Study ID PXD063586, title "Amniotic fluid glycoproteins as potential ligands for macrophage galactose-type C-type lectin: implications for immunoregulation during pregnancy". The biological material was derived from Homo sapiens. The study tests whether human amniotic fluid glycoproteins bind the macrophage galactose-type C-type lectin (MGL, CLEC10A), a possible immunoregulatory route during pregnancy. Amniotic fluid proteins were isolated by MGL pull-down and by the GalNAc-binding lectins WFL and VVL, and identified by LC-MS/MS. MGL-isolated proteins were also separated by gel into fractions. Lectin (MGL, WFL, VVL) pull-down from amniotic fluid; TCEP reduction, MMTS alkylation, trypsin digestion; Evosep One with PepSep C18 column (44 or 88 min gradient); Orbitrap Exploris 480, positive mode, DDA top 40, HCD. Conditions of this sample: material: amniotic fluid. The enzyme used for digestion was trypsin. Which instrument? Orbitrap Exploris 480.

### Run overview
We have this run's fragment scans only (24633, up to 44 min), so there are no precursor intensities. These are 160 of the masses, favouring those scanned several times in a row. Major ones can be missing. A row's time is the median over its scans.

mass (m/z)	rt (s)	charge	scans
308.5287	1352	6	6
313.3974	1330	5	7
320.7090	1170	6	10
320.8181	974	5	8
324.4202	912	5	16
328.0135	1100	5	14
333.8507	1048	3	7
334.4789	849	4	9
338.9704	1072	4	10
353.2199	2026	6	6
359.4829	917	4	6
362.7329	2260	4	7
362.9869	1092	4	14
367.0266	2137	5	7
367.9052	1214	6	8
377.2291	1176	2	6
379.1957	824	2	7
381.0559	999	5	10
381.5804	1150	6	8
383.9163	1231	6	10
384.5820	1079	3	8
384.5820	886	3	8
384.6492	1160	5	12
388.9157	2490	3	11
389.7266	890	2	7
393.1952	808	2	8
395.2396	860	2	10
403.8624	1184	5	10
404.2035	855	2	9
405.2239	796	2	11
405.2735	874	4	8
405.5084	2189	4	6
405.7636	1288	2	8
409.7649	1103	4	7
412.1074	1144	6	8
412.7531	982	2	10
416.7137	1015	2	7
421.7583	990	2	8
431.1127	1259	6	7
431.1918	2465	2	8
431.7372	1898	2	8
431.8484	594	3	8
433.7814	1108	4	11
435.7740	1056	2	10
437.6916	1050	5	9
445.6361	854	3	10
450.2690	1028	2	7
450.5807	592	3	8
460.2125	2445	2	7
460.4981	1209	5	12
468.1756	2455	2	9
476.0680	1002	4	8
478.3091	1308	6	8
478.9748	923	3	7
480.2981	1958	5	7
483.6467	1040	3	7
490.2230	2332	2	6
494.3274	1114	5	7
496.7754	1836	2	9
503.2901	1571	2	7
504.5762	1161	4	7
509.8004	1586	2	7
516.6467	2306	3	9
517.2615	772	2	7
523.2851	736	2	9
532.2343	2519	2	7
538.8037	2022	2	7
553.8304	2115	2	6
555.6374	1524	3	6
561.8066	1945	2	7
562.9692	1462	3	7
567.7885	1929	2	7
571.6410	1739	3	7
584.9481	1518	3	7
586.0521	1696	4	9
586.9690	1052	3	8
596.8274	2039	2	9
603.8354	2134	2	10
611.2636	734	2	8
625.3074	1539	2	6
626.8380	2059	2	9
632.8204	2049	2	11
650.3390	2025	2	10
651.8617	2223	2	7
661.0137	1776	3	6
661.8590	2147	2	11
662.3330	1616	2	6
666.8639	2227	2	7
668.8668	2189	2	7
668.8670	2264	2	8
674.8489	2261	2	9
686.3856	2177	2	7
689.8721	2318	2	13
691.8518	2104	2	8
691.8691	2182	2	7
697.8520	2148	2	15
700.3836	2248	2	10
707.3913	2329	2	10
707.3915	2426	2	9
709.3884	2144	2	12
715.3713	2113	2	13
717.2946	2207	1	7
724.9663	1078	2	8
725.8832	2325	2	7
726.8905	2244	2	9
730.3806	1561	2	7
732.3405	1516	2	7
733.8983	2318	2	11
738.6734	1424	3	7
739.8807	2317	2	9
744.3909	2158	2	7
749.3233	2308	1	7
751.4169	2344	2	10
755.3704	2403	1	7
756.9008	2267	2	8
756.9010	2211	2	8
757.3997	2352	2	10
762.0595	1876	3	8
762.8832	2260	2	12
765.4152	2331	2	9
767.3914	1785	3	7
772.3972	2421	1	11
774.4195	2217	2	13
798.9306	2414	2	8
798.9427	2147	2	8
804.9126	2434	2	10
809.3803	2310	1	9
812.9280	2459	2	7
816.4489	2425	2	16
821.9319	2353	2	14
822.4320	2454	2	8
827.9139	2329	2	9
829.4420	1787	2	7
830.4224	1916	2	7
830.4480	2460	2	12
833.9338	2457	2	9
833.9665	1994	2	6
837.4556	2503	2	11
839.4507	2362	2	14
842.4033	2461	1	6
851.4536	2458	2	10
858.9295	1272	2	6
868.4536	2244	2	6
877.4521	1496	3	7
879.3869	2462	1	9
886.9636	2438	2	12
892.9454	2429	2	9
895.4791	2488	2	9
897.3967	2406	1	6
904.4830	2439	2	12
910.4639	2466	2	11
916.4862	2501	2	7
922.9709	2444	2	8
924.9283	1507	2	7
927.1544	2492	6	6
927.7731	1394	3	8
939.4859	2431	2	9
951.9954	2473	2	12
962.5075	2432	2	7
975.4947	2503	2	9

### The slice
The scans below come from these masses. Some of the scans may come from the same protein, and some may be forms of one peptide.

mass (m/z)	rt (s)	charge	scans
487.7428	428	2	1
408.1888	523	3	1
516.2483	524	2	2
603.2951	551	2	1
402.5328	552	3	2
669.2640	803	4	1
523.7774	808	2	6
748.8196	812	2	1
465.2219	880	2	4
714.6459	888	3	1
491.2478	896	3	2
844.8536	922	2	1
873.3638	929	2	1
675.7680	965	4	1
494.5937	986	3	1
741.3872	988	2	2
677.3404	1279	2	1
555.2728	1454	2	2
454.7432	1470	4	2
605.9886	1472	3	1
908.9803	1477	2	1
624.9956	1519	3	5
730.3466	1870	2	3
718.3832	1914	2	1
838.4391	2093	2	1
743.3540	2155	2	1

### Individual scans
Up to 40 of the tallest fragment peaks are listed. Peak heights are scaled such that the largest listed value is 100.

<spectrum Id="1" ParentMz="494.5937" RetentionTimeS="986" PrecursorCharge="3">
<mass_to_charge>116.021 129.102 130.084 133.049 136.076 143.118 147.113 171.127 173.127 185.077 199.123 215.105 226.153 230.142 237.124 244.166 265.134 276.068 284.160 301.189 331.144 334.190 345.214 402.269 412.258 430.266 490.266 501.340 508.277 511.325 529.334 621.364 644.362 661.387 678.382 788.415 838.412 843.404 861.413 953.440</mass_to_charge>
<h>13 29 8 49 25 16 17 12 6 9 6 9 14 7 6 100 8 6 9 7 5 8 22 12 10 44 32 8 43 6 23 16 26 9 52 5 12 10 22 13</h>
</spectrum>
Fragment annotation: 147.11 -> y1; 244.17 -> y2; 345.21 -> y3; 508.28 -> y4; 621.36 -> y5; 678.38 -> y6; 838.41 -> y7; 953.44 -> y8; 430.27 -> b4; 529.33 -> b5; 644.36 -> b6; 861.41 -> b8; 129.10 -> y1-H2O; 130.08 -> y1-NH3; 226.15 -> y2-H2O; 490.27 -> y4-H2O; 412.26 -> b4-H2O; 511.33 -> b5-H2O; 843.40 -> b8-H2O; 402.27 -> a4; 501.34 -> a5; 276.07 -> internal DC[+57.0215]; 331.14 -> internal C[+57.0215]GI; 136.08 -> Y immonium
Likeliest peptide: KTSIVDC[+57.0215]GIYTPK, probability 0.99

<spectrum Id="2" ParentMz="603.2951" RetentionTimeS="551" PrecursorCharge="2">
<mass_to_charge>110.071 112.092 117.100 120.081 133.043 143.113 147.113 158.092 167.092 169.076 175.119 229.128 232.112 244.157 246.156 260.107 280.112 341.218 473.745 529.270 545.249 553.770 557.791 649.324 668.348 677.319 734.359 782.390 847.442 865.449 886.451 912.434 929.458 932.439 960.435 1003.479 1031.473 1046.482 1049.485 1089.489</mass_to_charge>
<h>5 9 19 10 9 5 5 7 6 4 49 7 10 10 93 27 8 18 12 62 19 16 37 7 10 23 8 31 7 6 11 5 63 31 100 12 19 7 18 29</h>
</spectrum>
Fragment annotation: 175.12 -> y1; 246.16 -> y2; 529.27 -> y5; 473.75 -> y8++; 260.11 -> b2; 677.32 -> b5; 960.44 -> b8; 1031.47 -> b9; 158.09 -> y1-NH3; 229.13 -> y2-NH3; 668.35 -> y6-NH3; 782.39 -> y7-NH3; 929.46 -> y8-NH3; 1089.49 -> y9-NH3; 545.25 -> y9-NH3++; 232.11 -> a2; 649.32 -> a5; 932.44 -> a8; 1003.48 -> a9; 120.08 -> F immonium; 133.04 -> C(cam) immonium
Likeliest peptide: VC[+57.0215]FNRPGEAR, probability 0.99

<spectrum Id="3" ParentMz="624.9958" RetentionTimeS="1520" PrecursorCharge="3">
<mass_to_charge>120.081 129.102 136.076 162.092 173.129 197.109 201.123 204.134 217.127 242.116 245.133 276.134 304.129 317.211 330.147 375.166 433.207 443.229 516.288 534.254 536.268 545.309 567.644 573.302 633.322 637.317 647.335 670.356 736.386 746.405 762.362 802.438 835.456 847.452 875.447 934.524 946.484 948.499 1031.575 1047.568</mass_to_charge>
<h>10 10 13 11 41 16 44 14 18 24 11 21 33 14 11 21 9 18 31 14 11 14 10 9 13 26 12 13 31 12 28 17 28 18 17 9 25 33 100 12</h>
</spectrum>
Fragment annotation: 536.27 -> y4; 637.32 -> y5; 736.39 -> y6; 835.46 -> y7; 934.52 -> y8; 1031.58 -> y9; 516.29 -> y9++; 802.44 -> y15++; 567.64 -> y16+++; 242.12 -> a2; 573.30 -> internal PFASGL; 120.08 -> F immonium
Likeliest peptide: [+57.0215]-DPPFASGLPVVVTHSHR, probability 0.35

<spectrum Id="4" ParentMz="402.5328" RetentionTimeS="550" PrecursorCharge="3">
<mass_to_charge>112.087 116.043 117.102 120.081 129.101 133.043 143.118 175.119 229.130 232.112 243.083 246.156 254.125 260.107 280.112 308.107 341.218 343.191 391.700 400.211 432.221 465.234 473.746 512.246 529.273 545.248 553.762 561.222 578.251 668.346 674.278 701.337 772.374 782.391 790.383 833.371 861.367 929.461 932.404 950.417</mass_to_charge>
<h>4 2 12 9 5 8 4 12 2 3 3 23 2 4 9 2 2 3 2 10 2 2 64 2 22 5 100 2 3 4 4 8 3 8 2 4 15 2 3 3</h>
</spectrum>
Same neutral mass as scan 2, at another charge and at about the same time. The peaks in common include scan 2's b2, y1, y2, y5 and y8++.
Fragment annotation: 175.12 -> y1; 246.16 -> y2; 432.22 -> y4; 529.27 -> y5; 343.19 -> y6++; 400.21 -> y7++; 473.75 -> y8++; 553.76 -> y9++; 260.11 -> b2; 229.13 -> y2-NH3; 512.25 -> y5-NH3; 668.35 -> y6-NH3; 782.39 -> y7-NH3; 391.70 -> y7-NH3++; 929.46 -> y8-NH3; 465.23 -> y8-NH3++; 545.25 -> y9-NH3++; 232.11 -> a2; 280.11 -> internal C[+57.0215]F-CO; 308.11 -> internal C[+57.0215]F; 578.25 -> internal C[+57.0215]FNR; 112.09 -> R-NH3 immonium; 120.08 -> F immonium; 133.04 -> C(cam) immonium
Likeliest peptide: VC[+57.0215]FNRPGEAR, probability 0.99

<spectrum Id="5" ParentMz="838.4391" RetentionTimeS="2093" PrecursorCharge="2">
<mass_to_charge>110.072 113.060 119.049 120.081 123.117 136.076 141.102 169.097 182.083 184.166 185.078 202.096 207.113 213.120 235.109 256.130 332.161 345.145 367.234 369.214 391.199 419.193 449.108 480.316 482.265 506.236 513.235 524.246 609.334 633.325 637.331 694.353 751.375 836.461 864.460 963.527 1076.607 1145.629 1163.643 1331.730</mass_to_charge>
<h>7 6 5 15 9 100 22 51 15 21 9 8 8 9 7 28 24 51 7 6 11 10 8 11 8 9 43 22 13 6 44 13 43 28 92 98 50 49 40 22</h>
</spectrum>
Fragment annotation: 182.08 -> y1; 345.15 -> y2; 513.24 -> y4; 524.25 -> b5; 637.33 -> b6; 694.35 -> b7; 751.38 -> b8; 864.46 -> b9; 963.53 -> b10; 482.27 -> b10++; 1076.61 -> b11; 1163.64 -> b12; 1331.73 -> b14; 506.24 -> b5-H2O; 1145.63 -> b12-H2O; 609.33 -> a6; 836.46 -> a9; 141.10 -> internal PA-CO; 169.10 -> internal PA; 207.11 -> internal AY-CO; 235.11 -> internal AY; 256.13 -> internal SPA; 332.16 -> internal PAY; 369.21 -> internal LSPA; 419.19 -> internal SPAY; 110.07 -> H immonium; 136.08 -> Y immonium
Likeliest peptide: DAVTHLGGIVLSPAYY, probability 0.99

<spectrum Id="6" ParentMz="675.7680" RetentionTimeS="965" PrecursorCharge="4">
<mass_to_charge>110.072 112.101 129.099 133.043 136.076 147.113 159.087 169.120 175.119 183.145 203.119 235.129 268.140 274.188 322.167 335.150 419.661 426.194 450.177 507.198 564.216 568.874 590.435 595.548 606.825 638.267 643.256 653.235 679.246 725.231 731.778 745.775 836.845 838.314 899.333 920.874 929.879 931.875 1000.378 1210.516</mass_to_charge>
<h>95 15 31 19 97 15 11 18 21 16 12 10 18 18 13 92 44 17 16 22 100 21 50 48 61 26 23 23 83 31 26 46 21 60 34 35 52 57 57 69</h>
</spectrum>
Fragment annotation: 175.12 -> y1; 335.15 -> y2; 450.18 -> y3; 507.20 -> y4; 564.22 -> y5; 679.25 -> y6; 899.33 -> y8; 1000.38 -> y9; 1210.52 -> y11; 931.88 -> y16++; 426.19 -> b4; 838.31 -> b7; 419.66 -> b7++; 745.78 -> b12++; 929.88 -> b16++; 920.87 -> b16-H2O++; 653.24 -> internal PEC[+57.0215]EH; 110.07 -> H immonium; 133.04 -> C(cam) immonium; 136.08 -> Y immonium
Likeliest peptide: [+26.0157]-IGNDHC[+57.0215]DPEC[+57.0215]EHPLTGYDGGDC[+57.0215]R, probability 0.85

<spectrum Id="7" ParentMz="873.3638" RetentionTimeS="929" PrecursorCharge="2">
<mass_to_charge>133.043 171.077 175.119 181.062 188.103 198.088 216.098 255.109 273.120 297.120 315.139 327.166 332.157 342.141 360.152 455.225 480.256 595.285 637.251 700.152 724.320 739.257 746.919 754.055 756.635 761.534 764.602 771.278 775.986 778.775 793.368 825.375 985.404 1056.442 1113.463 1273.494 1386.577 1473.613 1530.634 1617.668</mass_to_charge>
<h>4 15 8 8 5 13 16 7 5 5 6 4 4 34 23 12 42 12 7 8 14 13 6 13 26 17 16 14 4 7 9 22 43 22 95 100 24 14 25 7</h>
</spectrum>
Fragment annotation: 175.12 -> y1; 480.26 -> y4; 595.29 -> y5; 724.32 -> y6; 825.38 -> y7; 985.40 -> y8; 1056.44 -> y9; 1113.46 -> y10; 1273.49 -> y11; 637.25 -> y11++; 1386.58 -> y12; 1473.61 -> y13; 1530.63 -> y14; 1617.67 -> y15; 216.10 -> b2; 273.12 -> b3; 360.15 -> b4; 198.09 -> b2-H2O; 255.11 -> b3-H2O; 342.14 -> b4-H2O; 455.23 -> b5-H2O; 188.10 -> a2; 332.16 -> a4; 133.04 -> C(cam) immonium
Likeliest peptide: [+57.0215]-ASGSLC[+57.0215]GAC[+57.0215]TEDGTFR, probability 0.85

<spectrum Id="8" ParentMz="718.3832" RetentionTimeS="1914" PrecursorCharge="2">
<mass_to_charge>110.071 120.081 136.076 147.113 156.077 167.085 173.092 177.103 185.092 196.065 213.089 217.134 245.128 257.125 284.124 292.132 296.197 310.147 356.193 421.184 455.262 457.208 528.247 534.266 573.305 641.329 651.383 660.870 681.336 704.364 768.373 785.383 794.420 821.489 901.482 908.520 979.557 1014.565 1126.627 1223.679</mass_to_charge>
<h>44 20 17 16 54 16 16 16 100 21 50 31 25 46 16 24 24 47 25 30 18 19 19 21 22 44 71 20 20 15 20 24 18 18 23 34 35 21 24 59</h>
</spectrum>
Fragment annotation: 156.08 -> y1; 257.13 -> y2; 356.19 -> y3; 455.26 -> y4; 651.38 -> y6; 821.49 -> y8; 908.52 -> y9; 979.56 -> y10; 1126.63 -> y11; 1223.68 -> y12; 660.87 -> y13++; 213.09 -> b2; 457.21 -> b4; 528.25 -> b5; 785.38 -> b8; 292.13 -> b3-H2O; 185.09 -> a2; 217.13 -> internal PF-CO; 245.13 -> internal PF; 296.20 -> internal PVV; 573.31 -> internal PFASGL; 110.07 -> H immonium; 120.08 -> F immonium
Likeliest peptide: DPPFASGLPVVVTH, probability 0.99

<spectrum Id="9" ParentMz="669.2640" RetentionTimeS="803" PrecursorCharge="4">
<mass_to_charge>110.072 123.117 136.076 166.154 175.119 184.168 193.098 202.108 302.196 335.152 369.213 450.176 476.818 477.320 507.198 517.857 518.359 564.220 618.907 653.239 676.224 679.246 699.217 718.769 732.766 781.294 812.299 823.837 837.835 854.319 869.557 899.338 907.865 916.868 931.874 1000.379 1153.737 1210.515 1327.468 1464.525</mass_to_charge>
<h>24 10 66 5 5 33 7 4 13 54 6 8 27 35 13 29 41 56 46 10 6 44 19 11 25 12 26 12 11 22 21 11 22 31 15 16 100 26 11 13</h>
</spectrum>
Compared with scan 6, the neutral mass is about 26.02 Da lighter. Recurring here: that scan's y3, y4, y5, y6, y8, y9, y11 and y16++. Moved by the same mass, divided by the ion's charge: scan 6's b7 to 812.30, b12++ to 732.77, b16++ to 916.87.
Fragment annotation: 175.12 -> y1; 335.15 -> y2; 450.18 -> y3; 507.20 -> y4; 564.22 -> y5; 679.25 -> y6; 899.34 -> y8; 1000.38 -> y9; 1210.52 -> y11; 931.87 -> y16++; 854.32 -> y22+++; 812.30 -> b7; 1327.47 -> b11; 1464.53 -> b12; 732.77 -> b12++; 781.29 -> b13++; 837.84 -> b14++; 916.87 -> b16++; 907.87 -> b16-H2O++; 369.21 -> internal PLTG; 653.24 -> internal PEC[+57.0215]EH; 110.07 -> H immonium; 136.08 -> Y immonium
Likeliest peptide: IGNDHC[+57.0215]DPEC[+57.0215]EHPLTGYDGGDC[+57.0215]R, probability 0.99

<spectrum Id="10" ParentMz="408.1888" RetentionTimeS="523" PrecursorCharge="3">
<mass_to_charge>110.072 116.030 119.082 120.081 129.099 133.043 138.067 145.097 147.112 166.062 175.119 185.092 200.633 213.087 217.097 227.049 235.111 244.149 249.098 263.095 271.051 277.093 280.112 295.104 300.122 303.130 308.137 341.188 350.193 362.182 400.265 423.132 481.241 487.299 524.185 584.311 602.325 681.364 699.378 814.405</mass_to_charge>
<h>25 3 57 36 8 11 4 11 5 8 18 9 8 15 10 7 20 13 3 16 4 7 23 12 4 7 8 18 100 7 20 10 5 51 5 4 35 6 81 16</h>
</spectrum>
Fragment annotation: 175.12 -> y1; 400.27 -> y3; 487.30 -> y4; 602.33 -> y5; 699.38 -> y6; 350.19 -> y6++; 814.41 -> y7; 481.24 -> y8++; 524.19 -> b4; 584.31 -> y5-H2O; 681.36 -> y6-H2O; 341.19 -> y6-H2O++; 185.09 -> internal SP; 213.09 -> internal DP; 423.13 -> internal C[+57.0215]FD; 120.08 -> F immonium; 133.04 -> C(cam) immonium
Likeliest peptide: TC[+57.0215]FDPDSPKR, probability 0.99

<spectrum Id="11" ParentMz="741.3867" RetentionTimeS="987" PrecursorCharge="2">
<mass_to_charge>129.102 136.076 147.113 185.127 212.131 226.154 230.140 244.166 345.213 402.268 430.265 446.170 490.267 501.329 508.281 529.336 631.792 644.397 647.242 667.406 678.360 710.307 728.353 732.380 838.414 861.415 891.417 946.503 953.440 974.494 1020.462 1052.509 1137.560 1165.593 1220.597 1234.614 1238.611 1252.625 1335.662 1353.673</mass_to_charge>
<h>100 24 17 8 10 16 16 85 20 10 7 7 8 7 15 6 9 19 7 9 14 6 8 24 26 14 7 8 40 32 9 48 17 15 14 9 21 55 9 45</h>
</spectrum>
The same neutral mass as scan 1, in a different charge state and at about the same time. The peaks in common include that scan's b5, b8, y1, y2, y3, y4, y7 and y8.
Fragment annotation: 147.11 -> y1; 244.17 -> y2; 345.21 -> y3; 508.28 -> y4; 838.41 -> y7; 953.44 -> y8; 1052.51 -> y9; 1165.59 -> y10; 1252.63 -> y11; 1353.67 -> y12; 430.27 -> b4; 529.34 -> b5; 861.42 -> b8; 974.49 -> b9; 1137.56 -> b10; 1238.61 -> b11; 1335.66 -> b12; 129.10 -> y1-H2O; 226.15 -> y2-H2O; 490.27 -> y4-H2O; 1234.61 -> y11-H2O; 1220.60 -> b11-H2O; 946.50 -> a9; 732.38 -> prec-H2O++; 446.17 -> internal DC[+57.0215]GI; 136.08 -> Y immonium
Likeliest peptide: KTSIVDC[+57.0215]GIYTPK, probability 0.99

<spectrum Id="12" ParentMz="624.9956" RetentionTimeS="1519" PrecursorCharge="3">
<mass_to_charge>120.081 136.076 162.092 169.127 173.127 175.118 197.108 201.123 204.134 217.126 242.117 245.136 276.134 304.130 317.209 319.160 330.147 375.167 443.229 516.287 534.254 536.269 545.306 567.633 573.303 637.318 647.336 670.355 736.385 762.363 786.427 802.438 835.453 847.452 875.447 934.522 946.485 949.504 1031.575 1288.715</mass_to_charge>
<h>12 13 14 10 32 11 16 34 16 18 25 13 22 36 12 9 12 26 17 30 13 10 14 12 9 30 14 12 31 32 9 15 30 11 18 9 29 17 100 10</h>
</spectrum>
Fragment annotation: 175.12 -> y1; 536.27 -> y4; 637.32 -> y5; 319.16 -> y5++; 736.39 -> y6; 835.45 -> y7; 934.52 -> y8; 1031.58 -> y9; 516.29 -> y9++; 1288.72 -> y12; 802.44 -> y15++; 173.13 -> internal VT-CO; 201.12 -> internal VT; 573.30 -> internal PFASGL; 120.08 -> F immonium
Likeliest peptide: [+57.0215]-DPPFASGLPVVVTHSHR, probability 0.65; alternatively D[+57.0215]PPFASGLPVVVTHSHR, probability 0.10
The site of the modification is ambiguous.

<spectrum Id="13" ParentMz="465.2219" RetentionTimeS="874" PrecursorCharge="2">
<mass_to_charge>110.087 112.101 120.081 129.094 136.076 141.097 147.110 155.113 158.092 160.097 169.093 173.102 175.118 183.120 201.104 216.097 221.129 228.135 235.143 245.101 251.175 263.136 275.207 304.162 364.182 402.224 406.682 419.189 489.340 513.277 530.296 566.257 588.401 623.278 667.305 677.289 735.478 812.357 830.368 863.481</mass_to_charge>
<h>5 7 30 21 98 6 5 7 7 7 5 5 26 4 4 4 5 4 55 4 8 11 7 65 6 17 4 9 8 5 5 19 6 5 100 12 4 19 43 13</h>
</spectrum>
Fragment annotation: 175.12 -> y1; 304.16 -> y2; 419.19 -> y3; 566.26 -> y4; 667.31 -> y5; 830.37 -> y6; 263.14 -> b2; 158.09 -> y1-NH3; 812.36 -> y6-H2O; 406.68 -> y6-H2O++; 235.14 -> a2; 120.08 -> F immonium; 136.08 -> Y immonium
Likeliest peptide: VYTFDER, probability 0.99

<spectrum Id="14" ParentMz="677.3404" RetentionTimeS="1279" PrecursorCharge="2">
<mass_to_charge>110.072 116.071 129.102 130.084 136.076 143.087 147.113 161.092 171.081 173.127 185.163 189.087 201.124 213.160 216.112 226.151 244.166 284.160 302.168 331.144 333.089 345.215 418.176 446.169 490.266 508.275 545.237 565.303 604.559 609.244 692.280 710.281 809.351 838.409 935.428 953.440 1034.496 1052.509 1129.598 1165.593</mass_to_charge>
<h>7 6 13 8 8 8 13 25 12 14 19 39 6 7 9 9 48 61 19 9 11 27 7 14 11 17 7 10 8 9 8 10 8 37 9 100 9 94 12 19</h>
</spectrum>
Relative to scan 11, this peptide measures about 128.09 Da lighter. Shared peaks include that scan's y1, y2, y3, y4, y7, y8, y9 and y10. Shifted by that mass: scan 11's b4 to 302.17 (b3 here).
Fragment annotation: 147.11 -> y1; 244.17 -> y2; 345.22 -> y3; 508.28 -> y4; 838.41 -> y7; 953.44 -> y8; 1052.51 -> y9; 1165.59 -> y10; 189.09 -> b2; 302.17 -> b3; 129.10 -> y1-H2O; 130.08 -> y1-NH3; 490.27 -> y4-H2O; 935.43 -> y8-H2O; 1034.50 -> y9-H2O; 284.16 -> b3-H2O; 161.09 -> a2; 173.13 -> internal SI-CO; 185.16 -> internal IV-CO; 201.12 -> internal SI; 213.16 -> internal IV; 331.14 -> internal C[+57.0215]GI; 333.09 -> internal DC[+57.0215]G; 446.17 -> internal DC[+57.0215]GI; 136.08 -> Y immonium
Likeliest peptide: TSIVDC[+57.0215]GIYTPK, probability 0.99

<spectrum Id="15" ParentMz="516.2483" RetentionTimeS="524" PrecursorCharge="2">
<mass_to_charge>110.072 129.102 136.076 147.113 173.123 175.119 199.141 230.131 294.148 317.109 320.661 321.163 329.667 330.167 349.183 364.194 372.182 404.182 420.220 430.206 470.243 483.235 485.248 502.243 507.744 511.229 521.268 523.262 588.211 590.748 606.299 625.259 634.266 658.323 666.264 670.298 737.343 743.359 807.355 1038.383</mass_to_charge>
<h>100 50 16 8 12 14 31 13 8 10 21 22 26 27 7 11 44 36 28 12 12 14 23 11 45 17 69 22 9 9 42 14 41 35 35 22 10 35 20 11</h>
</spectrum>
Fragment annotation: 175.12 -> y1; 349.18 -> y3; 420.22 -> y4; 521.27 -> y5; 658.32 -> y6; 329.67 -> y6++; 511.23 -> b4; 320.66 -> y6-H2O++; 483.24 -> a4; 110.07 -> H immonium; 136.08 -> Y immonium
Likeliest peptide: [-17.0265]-QYVHTASSR, probability 0.98

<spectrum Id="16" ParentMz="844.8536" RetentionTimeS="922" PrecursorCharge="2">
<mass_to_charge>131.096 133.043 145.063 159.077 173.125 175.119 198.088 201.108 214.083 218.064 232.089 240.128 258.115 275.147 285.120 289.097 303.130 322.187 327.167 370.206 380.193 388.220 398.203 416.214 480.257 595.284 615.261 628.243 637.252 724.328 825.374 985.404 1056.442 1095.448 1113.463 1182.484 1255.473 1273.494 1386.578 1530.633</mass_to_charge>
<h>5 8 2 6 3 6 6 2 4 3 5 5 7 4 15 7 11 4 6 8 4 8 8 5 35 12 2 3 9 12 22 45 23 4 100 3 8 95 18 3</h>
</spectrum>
Relative to scan 7, the neutral mass is about 57.02 Da lighter. The peaks in common include that scan's y7, y8, y9, y10, y11, y11++, y12 and y14. Shifted by that mass: that scan's b2 to 159.08, b4 to 303.13.
Fragment annotation: 175.12 -> y1; 322.19 -> y2; 480.26 -> y4; 595.28 -> y5; 724.33 -> y6; 825.37 -> y7; 985.40 -> y8; 1056.44 -> y9; 1113.46 -> y10; 1273.49 -> y11; 637.25 -> y11++; 1386.58 -> y12; 1530.63 -> y14; 159.08 -> b2; 303.13 -> b4; 416.21 -> b5; 1095.45 -> y10-H2O; 1255.47 -> y11-H2O; 628.24 -> y11-H2O++; 198.09 -> b3-H2O; 285.12 -> b4-H2O; 398.20 -> b5-H2O; 615.26 -> b7-H2O; 388.22 -> a5; 289.10 -> internal C[+57.0215]GA; 133.04 -> C(cam) immonium
Likeliest peptide: ASGSLC[+57.0215]GAC[+57.0215]TEDGTFR, probability 0.99

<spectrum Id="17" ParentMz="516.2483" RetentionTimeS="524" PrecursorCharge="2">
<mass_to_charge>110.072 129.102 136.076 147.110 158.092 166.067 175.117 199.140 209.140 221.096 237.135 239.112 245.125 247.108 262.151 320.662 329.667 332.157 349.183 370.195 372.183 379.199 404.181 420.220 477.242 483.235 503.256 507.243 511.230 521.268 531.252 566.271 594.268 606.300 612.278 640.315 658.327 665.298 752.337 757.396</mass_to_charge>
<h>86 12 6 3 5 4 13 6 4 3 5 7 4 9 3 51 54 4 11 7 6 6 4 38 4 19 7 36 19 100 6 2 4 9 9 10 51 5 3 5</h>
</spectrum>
Same precursor as scan 15 and at about the same time. The peaks in common include that scan's b4, y1, y3, y4, y5, y6 and y6++.
Fragment annotation: 175.12 -> y1; 262.15 -> y2; 349.18 -> y3; 420.22 -> y4; 521.27 -> y5; 658.33 -> y6; 329.67 -> y6++; 757.40 -> y7; 379.20 -> y7++; 511.23 -> b4; 612.28 -> b5; 158.09 -> y1-NH3; 245.13 -> y2-NH3; 332.16 -> y3-NH3; 503.26 -> y5-H2O; 640.32 -> y6-H2O; 320.66 -> y6-H2O++; 370.20 -> y7-H2O++; 594.27 -> b5-H2O; 665.30 -> b6-H2O; 752.34 -> b7-H2O; 247.11 -> a2; 483.24 -> a4; 507.24 -> prec-H2O++; 209.14 -> internal VH-CO; 237.14 -> internal VH; 239.11 -> internal HT; 110.07 -> H immonium; 136.08 -> Y immonium
Likeliest peptide: [-17.0265]-QYVHTASSR, probability 0.99

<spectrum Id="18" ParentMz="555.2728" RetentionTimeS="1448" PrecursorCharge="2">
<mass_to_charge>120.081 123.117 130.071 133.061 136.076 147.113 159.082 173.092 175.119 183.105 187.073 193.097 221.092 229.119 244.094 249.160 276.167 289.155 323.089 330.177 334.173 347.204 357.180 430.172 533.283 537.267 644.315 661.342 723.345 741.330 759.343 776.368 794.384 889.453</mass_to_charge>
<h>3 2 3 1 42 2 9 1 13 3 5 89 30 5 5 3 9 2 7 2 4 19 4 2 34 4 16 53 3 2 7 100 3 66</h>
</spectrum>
Fragment annotation: 175.12 -> y1; 276.17 -> y2; 347.20 -> y3; 533.28 -> y4; 661.34 -> y5; 776.37 -> y6; 889.45 -> y7; 221.09 -> b2; 334.17 -> b3; 330.18 -> y3-NH3; 644.32 -> y5-NH3; 759.34 -> y6-NH3; 193.10 -> a2; 173.09 -> internal AT; 229.12 -> internal LD; 244.09 -> internal DQ; 357.18 -> internal LDQ; 430.17 -> internal DQW; 136.08 -> Y immonium
Likeliest peptide: GYLDQWATR, probability 0.99

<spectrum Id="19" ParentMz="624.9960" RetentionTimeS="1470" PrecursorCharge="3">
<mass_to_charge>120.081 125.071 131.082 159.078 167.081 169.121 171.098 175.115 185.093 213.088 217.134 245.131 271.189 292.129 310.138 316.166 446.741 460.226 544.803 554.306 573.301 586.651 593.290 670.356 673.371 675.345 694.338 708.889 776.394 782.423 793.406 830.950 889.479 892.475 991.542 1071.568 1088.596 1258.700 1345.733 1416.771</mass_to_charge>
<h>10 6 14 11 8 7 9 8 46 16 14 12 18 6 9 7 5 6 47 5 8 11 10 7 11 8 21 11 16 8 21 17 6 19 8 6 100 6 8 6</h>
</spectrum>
Fragment annotation: 593.29 -> y4; 694.34 -> y5; 793.41 -> y6; 892.48 -> y7; 446.74 -> y7++; 991.54 -> y8; 1088.60 -> y9; 544.80 -> y9++; 1258.70 -> y11; 1345.73 -> y12; 673.37 -> y12++; 1416.77 -> y13; 708.89 -> y13++; 782.42 -> y14++; 830.95 -> y15++; 554.31 -> y15+++; 586.65 -> y16+++; 213.09 -> b2; 310.14 -> b3; 1071.57 -> y9-NH3; 292.13 -> b3-H2O; 185.09 -> a2; 131.08 -> internal AS-CO; 159.08 -> internal AS; 217.13 -> internal PF-CO; 245.13 -> internal PF; 316.17 -> internal PFA; 573.30 -> internal PFASGL; 120.08 -> F immonium
Likeliest peptide: DPPFASGLPVVVTH[+57.0215]SHR, probability 0.35; alternatively DPPFASGLPVVVTHSH[+57.0215]R, probability 0.35
The site of the modification is ambiguous.

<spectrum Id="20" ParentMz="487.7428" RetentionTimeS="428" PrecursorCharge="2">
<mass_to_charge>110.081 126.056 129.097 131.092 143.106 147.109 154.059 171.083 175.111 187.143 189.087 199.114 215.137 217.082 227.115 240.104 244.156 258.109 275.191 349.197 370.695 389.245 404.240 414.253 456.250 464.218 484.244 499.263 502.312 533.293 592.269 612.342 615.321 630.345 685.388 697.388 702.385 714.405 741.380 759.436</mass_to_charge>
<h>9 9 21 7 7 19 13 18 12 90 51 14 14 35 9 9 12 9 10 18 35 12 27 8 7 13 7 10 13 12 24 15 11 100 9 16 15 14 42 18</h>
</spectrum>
Fragment annotation: 533.29 -> y5; 630.35 -> y6; 217.08 -> b2; 612.34 -> y6-H2O; 741.38 -> y7-NH3; 370.70 -> y7-H2O++; 189.09 -> a2; 484.24 -> internal PEGSL
Likeliest peptide: SEQPEGSLK, probability 0.90

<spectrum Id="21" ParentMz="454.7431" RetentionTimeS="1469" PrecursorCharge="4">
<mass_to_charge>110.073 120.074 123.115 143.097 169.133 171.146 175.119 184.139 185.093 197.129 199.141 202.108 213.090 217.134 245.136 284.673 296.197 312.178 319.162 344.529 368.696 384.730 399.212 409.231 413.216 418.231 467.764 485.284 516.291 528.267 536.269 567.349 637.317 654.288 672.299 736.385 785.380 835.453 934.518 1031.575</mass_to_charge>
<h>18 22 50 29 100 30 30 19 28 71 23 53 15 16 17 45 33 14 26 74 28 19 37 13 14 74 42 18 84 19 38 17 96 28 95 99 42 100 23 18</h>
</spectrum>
Against scan 8, this peptide measures about 380.19 Da heavier. Recurring here: scan 8's b2 and b8. Moved by the same mass: scan 8's y1 to 536.27 (y4 here), y2 to 637.32 (y5 here), y3 to 736.39 (y6 here), y4 to 835.45 (y7 here), y6 to 1031.58 (y9 here).
Fragment annotation: 175.12 -> y1; 312.18 -> y2; 399.21 -> y3; 536.27 -> y4; 637.32 -> y5; 319.16 -> y5++; 736.39 -> y6; 368.70 -> y6++; 835.45 -> y7; 418.23 -> y7++; 934.52 -> y8; 467.76 -> y8++; 1031.58 -> y9; 516.29 -> y9++; 344.53 -> y9+++; 213.09 -> b2; 672.30 -> b7; 785.38 -> b8; 654.29 -> b7-H2O; 185.09 -> a2; 169.13 -> internal PV-CO; 197.13 -> internal PV; 296.20 -> internal PVV; 413.22 -> internal PPFA; 110.07 -> H immonium
Likeliest peptide: DPPFASGLPVVVTHSHR, probability 0.98

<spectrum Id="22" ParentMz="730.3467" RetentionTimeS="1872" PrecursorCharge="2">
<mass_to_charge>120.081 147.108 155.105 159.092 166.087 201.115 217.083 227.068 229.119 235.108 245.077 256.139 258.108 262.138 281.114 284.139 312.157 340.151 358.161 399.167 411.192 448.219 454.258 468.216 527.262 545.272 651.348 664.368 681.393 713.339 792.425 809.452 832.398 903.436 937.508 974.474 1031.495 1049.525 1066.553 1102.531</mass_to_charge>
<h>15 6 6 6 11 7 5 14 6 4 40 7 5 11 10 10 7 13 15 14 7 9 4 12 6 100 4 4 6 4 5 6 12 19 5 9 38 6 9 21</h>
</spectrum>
Fragment annotation: 262.14 -> y2; 448.22 -> y3; 545.27 -> y4; 832.40 -> y6; 903.44 -> y7; 974.47 -> y8; 1031.50 -> y9; 1102.53 -> y10; 245.08 -> b2; 358.16 -> b3; 527.26 -> y4-H2O; 713.34 -> y5-H2O; 227.07 -> b2-H2O; 340.15 -> b3-H2O; 217.08 -> a2; 229.12 -> internal DL; 284.14 -> internal WP; 399.17 -> internal PWD; 159.09 -> W immonium
Likeliest peptide: EDLAGAATWPWDK, probability 0.99

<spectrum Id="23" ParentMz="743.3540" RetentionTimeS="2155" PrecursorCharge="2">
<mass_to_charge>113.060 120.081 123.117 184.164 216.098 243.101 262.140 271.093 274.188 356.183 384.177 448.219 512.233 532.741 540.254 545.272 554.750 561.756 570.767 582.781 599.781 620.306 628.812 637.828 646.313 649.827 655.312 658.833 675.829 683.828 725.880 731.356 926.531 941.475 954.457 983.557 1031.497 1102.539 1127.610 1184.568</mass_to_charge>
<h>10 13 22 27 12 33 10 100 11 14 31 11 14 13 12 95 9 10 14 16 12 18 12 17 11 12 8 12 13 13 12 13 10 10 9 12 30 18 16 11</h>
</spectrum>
Against scan 22, this peptide measures about 26.01 Da heavier. Shared peaks include scan 22's y2, y3, y4, y9 and y10. Moved by the same mass: scan 22's b2 to 271.09, b3 to 384.18.
Fragment annotation: 262.14 -> y2; 448.22 -> y3; 545.27 -> y4; 731.36 -> y5; 1031.50 -> y9; 1102.54 -> y10; 271.09 -> b2; 384.18 -> b3; 512.23 -> b5; 243.10 -> a2; 356.18 -> a3
Likeliest peptide: [+26.0157]-EDLAGAATWPWDK, probability 0.90

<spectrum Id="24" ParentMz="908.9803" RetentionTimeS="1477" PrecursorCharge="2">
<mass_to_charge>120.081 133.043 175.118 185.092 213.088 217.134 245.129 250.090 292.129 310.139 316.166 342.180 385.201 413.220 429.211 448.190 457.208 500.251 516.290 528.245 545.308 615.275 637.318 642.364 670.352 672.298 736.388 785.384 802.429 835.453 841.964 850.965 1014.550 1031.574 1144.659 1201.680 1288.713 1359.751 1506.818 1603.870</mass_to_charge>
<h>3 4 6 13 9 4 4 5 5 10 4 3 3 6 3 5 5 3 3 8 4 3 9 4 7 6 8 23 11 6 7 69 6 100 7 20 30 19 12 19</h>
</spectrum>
Fragment annotation: 175.12 -> y1; 637.32 -> y5; 736.39 -> y6; 835.45 -> y7; 1031.57 -> y9; 516.29 -> y9++; 1144.66 -> y10; 1201.68 -> y11; 1288.71 -> y12; 1359.75 -> y13; 1506.82 -> y14; 1603.87 -> y15; 850.97 -> y16++; 213.09 -> b2; 310.14 -> b3; 457.21 -> b4; 528.25 -> b5; 615.28 -> b6; 672.30 -> b7; 785.38 -> b8; 1014.55 -> y9-NH3; 841.96 -> y16-H2O++; 292.13 -> b3-H2O; 185.09 -> a2; 429.21 -> a4; 500.25 -> a5; 217.13 -> internal PF-CO; 245.13 -> internal PF; 316.17 -> internal PFA; 342.18 -> internal PPF; 413.22 -> internal PPFA; 120.08 -> F immonium
Likeliest peptide: DPPFASGLPVVVTHSHR isolated at M+1, probability 0.99

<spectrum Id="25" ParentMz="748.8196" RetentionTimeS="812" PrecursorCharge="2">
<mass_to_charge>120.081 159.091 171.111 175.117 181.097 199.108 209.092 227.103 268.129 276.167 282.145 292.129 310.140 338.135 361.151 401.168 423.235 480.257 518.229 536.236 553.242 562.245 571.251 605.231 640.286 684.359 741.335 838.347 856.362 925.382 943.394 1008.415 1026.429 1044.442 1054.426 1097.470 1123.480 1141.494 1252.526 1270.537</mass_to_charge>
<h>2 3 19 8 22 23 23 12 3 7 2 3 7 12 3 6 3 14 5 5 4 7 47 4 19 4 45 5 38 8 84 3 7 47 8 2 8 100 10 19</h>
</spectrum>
Fragment annotation: 175.12 -> y1; 276.17 -> y2; 423.24 -> y3; 480.26 -> y4; 640.29 -> y5; 741.34 -> y6; 856.36 -> y7; 943.39 -> y8; 1044.44 -> y9; 1141.49 -> y10; 571.25 -> y10++; 1270.54 -> y11; 227.10 -> b2; 838.35 -> y7-H2O; 925.38 -> y8-H2O; 1026.43 -> y9-H2O; 1123.48 -> y10-H2O; 562.25 -> y10-H2O++; 1252.53 -> y11-H2O; 209.09 -> b2-H2O; 338.14 -> b3-H2O; 536.24 -> b5-H2O; 199.11 -> a2; 401.17 -> internal PTSD; 120.08 -> F immonium
Likeliest peptide: EPEPTSDTC[+57.0215]GFTR, probability 0.99

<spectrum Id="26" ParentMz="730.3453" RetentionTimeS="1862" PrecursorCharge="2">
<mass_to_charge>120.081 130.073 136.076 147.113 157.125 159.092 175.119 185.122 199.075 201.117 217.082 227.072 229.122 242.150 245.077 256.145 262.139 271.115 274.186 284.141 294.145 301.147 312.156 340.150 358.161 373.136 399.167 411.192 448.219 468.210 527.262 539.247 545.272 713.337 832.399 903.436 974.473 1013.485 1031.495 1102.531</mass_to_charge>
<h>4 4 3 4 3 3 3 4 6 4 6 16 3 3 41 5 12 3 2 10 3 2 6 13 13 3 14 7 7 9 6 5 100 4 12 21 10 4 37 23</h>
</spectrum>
The same precursor as scan 22 and at about the same time. Recurring here: that scan's y2, y3, y4, y6, y7, y8, y9 and y10.
Fragment annotation: 147.11 -> y1; 262.14 -> y2; 448.22 -> y3; 545.27 -> y4; 832.40 -> y6; 903.44 -> y7; 974.47 -> y8; 1031.50 -> y9; 1102.53 -> y10; 245.08 -> b2; 358.16 -> b3; 527.26 -> y4-H2O; 713.34 -> y5-H2O; 1013.49 -> y9-H2O; 340.15 -> b3-H2O; 411.19 -> b4-H2O; 468.21 -> b5-H2O; 539.25 -> b6-H2O; 217.08 -> a2; 242.15 -> internal LAG; 256.15 -> internal WP-CO; 284.14 -> internal WP; 399.17 -> internal PWD; 159.09 -> W immonium
Likeliest peptide: EDLAGAATWPWDK, probability 0.99

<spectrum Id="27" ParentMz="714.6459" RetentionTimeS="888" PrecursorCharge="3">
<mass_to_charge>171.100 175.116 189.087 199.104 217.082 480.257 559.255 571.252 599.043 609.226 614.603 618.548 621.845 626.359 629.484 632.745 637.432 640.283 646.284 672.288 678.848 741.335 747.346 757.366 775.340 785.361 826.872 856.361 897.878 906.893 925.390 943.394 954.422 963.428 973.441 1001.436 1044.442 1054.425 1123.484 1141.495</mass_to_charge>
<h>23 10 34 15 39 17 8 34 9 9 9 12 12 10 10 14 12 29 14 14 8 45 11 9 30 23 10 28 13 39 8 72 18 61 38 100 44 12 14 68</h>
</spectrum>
Relative to scan 25, this peptide measures about 645.29 Da heavier. Recurring here: scan 25's y4, y5, y6, y7, y8, y9, y10 and y10++.
Fragment annotation: 175.12 -> y1; 480.26 -> y4; 640.28 -> y5; 741.34 -> y6; 856.36 -> y7; 943.39 -> y8; 1044.44 -> y9; 1141.50 -> y10; 571.25 -> y10++; 826.87 -> y14++; 906.89 -> y15++; 963.43 -> y16++; 217.08 -> b2; 775.34 -> b6; 1001.44 -> b8; 925.39 -> y8-H2O; 1123.48 -> y10-H2O; 897.88 -> y15-H2O++; 954.42 -> y16-H2O++; 189.09 -> a2; 747.35 -> a6; 973.44 -> a8
Likeliest peptide: SELC[+57.0215]REPEPTSDTC[+57.0215]GFTR, probability 0.99

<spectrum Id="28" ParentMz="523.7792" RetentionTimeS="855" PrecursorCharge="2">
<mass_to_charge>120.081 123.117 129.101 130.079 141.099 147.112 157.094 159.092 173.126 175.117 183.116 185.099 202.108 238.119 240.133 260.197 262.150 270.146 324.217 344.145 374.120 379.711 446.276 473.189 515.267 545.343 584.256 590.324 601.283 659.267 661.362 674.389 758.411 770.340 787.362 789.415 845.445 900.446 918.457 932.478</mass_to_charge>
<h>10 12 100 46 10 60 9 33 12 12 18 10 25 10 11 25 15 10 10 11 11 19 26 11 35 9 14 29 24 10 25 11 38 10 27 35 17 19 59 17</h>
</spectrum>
Fragment annotation: 147.11 -> y1; 260.20 -> y2; 446.28 -> y3; 545.34 -> y4; 674.39 -> y5; 789.42 -> y6; 918.46 -> y7; 601.28 -> b5; 787.36 -> b6; 900.45 -> b7; 129.10 -> y1-H2O; 240.13 -> b2-H2O; 584.26 -> b5-NH3; 770.34 -> b6-NH3; 515.27 -> prec-NH3++; 344.15 -> internal DEV; 374.12 -> internal EDE; 473.19 -> internal EDEV; 159.09 -> W immonium
Likeliest peptide: KEDEVWLK, probability 0.99

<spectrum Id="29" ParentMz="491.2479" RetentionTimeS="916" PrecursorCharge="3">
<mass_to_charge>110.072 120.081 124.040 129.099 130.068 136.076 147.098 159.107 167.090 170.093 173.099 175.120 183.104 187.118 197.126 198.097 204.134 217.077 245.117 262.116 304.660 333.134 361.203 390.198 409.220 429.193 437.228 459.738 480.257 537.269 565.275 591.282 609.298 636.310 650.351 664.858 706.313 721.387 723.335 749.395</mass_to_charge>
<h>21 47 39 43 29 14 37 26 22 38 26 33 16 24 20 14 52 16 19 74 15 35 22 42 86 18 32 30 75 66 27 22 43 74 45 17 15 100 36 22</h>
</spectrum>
Fragment annotation: 175.12 -> y1; 409.22 -> y3; 480.26 -> y4; 609.30 -> y5; 565.28 -> b4; 636.31 -> b5; 749.40 -> b6; 706.31 -> y6-NH3; 110.07 -> H immonium; 120.08 -> F immonium
Likeliest peptide: LQH[+57.0215]EALNEAFSR, probability 0.45; alternatively [+57.0215]-LQHEALNEAFSR, probability 0.15; alternatively LQHE[+57.0215]ALNEAFSR, probability 0.15
The site of the modification is ambiguous.

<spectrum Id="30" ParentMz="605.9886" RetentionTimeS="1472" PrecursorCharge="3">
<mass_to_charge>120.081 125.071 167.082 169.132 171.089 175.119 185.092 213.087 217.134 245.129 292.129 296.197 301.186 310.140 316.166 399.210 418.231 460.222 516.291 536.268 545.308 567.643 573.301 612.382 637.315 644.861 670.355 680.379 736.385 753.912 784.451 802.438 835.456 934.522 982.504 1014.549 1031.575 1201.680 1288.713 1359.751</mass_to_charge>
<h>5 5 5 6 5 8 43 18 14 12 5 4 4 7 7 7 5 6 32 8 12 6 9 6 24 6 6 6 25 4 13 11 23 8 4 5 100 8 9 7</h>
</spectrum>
Same neutral mass as scan 21, in a different charge state and at about the same time. The peaks in common include that scan's y4, y5, y6, y7, y7++, y8, y9 and y9++.
Fragment annotation: 175.12 -> y1; 399.21 -> y3; 536.27 -> y4; 637.32 -> y5; 736.39 -> y6; 835.46 -> y7; 418.23 -> y7++; 934.52 -> y8; 1031.58 -> y9; 516.29 -> y9++; 1201.68 -> y11; 1288.71 -> y12; 644.86 -> y12++; 1359.75 -> y13; 680.38 -> y13++; 753.91 -> y14++; 802.44 -> y15++; 567.64 -> y16+++; 213.09 -> b2; 310.14 -> b3; 1014.55 -> y9-NH3; 292.13 -> b3-H2O; 185.09 -> a2; 217.13 -> internal PF-CO; 245.13 -> internal PF; 296.20 -> internal PVV; 316.17 -> internal PFA; 460.22 -> internal PFASG; 573.30 -> internal PFASGL; 120.08 -> F immonium
Likeliest peptide: DPPFASGLPVVVTHSHR, probability 0.99

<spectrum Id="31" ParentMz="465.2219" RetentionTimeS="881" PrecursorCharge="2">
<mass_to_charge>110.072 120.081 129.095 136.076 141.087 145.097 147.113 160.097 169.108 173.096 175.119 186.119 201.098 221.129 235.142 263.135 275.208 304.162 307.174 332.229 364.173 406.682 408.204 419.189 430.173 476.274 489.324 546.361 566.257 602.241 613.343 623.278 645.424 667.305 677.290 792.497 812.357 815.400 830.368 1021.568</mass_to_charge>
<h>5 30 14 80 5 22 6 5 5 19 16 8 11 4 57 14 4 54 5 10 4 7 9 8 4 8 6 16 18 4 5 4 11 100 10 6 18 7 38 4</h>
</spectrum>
The same precursor as scan 13 and at about the same time. Recurring here: that scan's y1, y2, y3, y4, y5 and y6.
Fragment annotation: 175.12 -> y1; 304.16 -> y2; 419.19 -> y3; 566.26 -> y4; 667.31 -> y5; 830.37 -> y6; 812.36 -> y6-H2O; 406.68 -> y6-H2O++; 235.14 -> a2; 120.08 -> F immonium; 136.08 -> Y immonium
Likeliest peptide: VYTFDER, probability 0.99

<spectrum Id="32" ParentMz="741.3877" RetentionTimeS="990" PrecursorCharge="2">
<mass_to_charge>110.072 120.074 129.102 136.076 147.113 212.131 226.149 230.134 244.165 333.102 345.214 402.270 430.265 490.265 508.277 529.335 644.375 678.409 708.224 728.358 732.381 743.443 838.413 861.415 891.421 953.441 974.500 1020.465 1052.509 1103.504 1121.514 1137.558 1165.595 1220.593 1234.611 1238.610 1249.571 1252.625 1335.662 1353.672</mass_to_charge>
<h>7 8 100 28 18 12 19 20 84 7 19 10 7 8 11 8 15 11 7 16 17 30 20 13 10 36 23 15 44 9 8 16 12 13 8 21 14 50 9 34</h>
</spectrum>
The same neutral mass as scan 1, in a different charge state and at about the same time. Shared peaks include that scan's b5, b8, y1, y2, y3, y4, y7 and y8.
Fragment annotation: 147.11 -> y1; 244.17 -> y2; 345.21 -> y3; 508.28 -> y4; 838.41 -> y7; 953.44 -> y8; 1052.51 -> y9; 1165.60 -> y10; 1252.63 -> y11; 1353.67 -> y12; 430.27 -> b4; 529.34 -> b5; 861.42 -> b8; 974.50 -> b9; 1137.56 -> b10; 1238.61 -> b11; 1335.66 -> b12; 129.10 -> y1-H2O; 490.27 -> y4-H2O; 1234.61 -> y11-H2O; 1220.59 -> b11-H2O; 402.27 -> a4; 732.38 -> prec-H2O++; 136.08 -> Y immonium
Likeliest peptide: KTSIVDC[+57.0215]GIYTPK, probability 0.99

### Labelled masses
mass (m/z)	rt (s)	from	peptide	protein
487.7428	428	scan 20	SEQPEGSLK	PAPPA2
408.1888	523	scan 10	TC[+57.0215]FDPDSPKR	PAPPA2
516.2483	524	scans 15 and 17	[-17.0265]-QYVHTASSR	PAPPA2
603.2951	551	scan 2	VC[+57.0215]FNRPGEAR	PAPPA2
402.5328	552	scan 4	VC[+57.0215]FNRPGEAR	PAPPA2
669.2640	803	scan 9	IGNDHC[+57.0215]DPEC[+57.0215]EHPLTGYDGGDC[+57.0215]R	PAPPA2
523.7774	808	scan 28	KEDEVWLK	PAPPA2
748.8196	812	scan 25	EPEPTSDTC[+57.0215]GFTR	PAPPA2
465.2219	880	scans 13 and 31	VYTFDER	PAPPA2
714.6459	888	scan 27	SELC[+57.0215]REPEPTSDTC[+57.0215]GFTR	PAPPA2
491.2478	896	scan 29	LQH[+57.0215]EALNEAFSR (only a guess)	PAPPA2, if the peptide is right
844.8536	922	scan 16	ASGSLC[+57.0215]GAC[+57.0215]TEDGTFR	PAPPA2
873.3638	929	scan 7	[+57.0215]-ASGSLC[+57.0215]GAC[+57.0215]TEDGTFR	PAPPA2
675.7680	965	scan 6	[+26.0157]-IGNDHC[+57.0215]DPEC[+57.0215]EHPLTGYDGGDC[+57.0215]R	PAPPA2
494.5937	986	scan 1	KTSIVDC[+57.0215]GIYTPK	PAPPA2
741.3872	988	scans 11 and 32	KTSIVDC[+57.0215]GIYTPK	PAPPA2
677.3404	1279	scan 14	TSIVDC[+57.0215]GIYTPK	PAPPA2
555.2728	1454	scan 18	GYLDQWATR	PAPPA2
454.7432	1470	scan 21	DPPFASGLPVVVTHSHR	PAPPA2
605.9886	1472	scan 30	DPPFASGLPVVVTHSHR	PAPPA2
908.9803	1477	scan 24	DPPFASGLPVVVTHSHR isolated at M+1	PAPPA2
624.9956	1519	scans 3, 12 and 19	[+57.0215]-DPPFASGLPVVVTHSHR (uncertain)	PAPPA2, if the peptide is right
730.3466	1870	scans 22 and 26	EDLAGAATWPWDK	PAPPA2
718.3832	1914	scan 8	DPPFASGLPVVVTH	PAPPA2
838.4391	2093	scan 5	DAVTHLGGIVLSPAYY	PAPPA2
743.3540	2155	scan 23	[+26.0157]-EDLAGAATWPWDK	PAPPA2

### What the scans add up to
- Scans 1, 2, 4, 5, 6, 7, 8, 9, 10, 11, 13, 14, 15, 16, 17, 18, 20, 21, 22, 23, 24, 25, 26, 27, 28, 30, 31 and 32: 17 peptides of Pappalysin-2 (PAPPA2, Q9BXP8). These scans cover residues 591-613, 655-664, 694-722, 780-797, 876-900, 1022-1028, 1058-1074, 1173-1194 and 1250-1276 of its 1791 residues. Scans 3, 12, 19 and 29 may belong here too.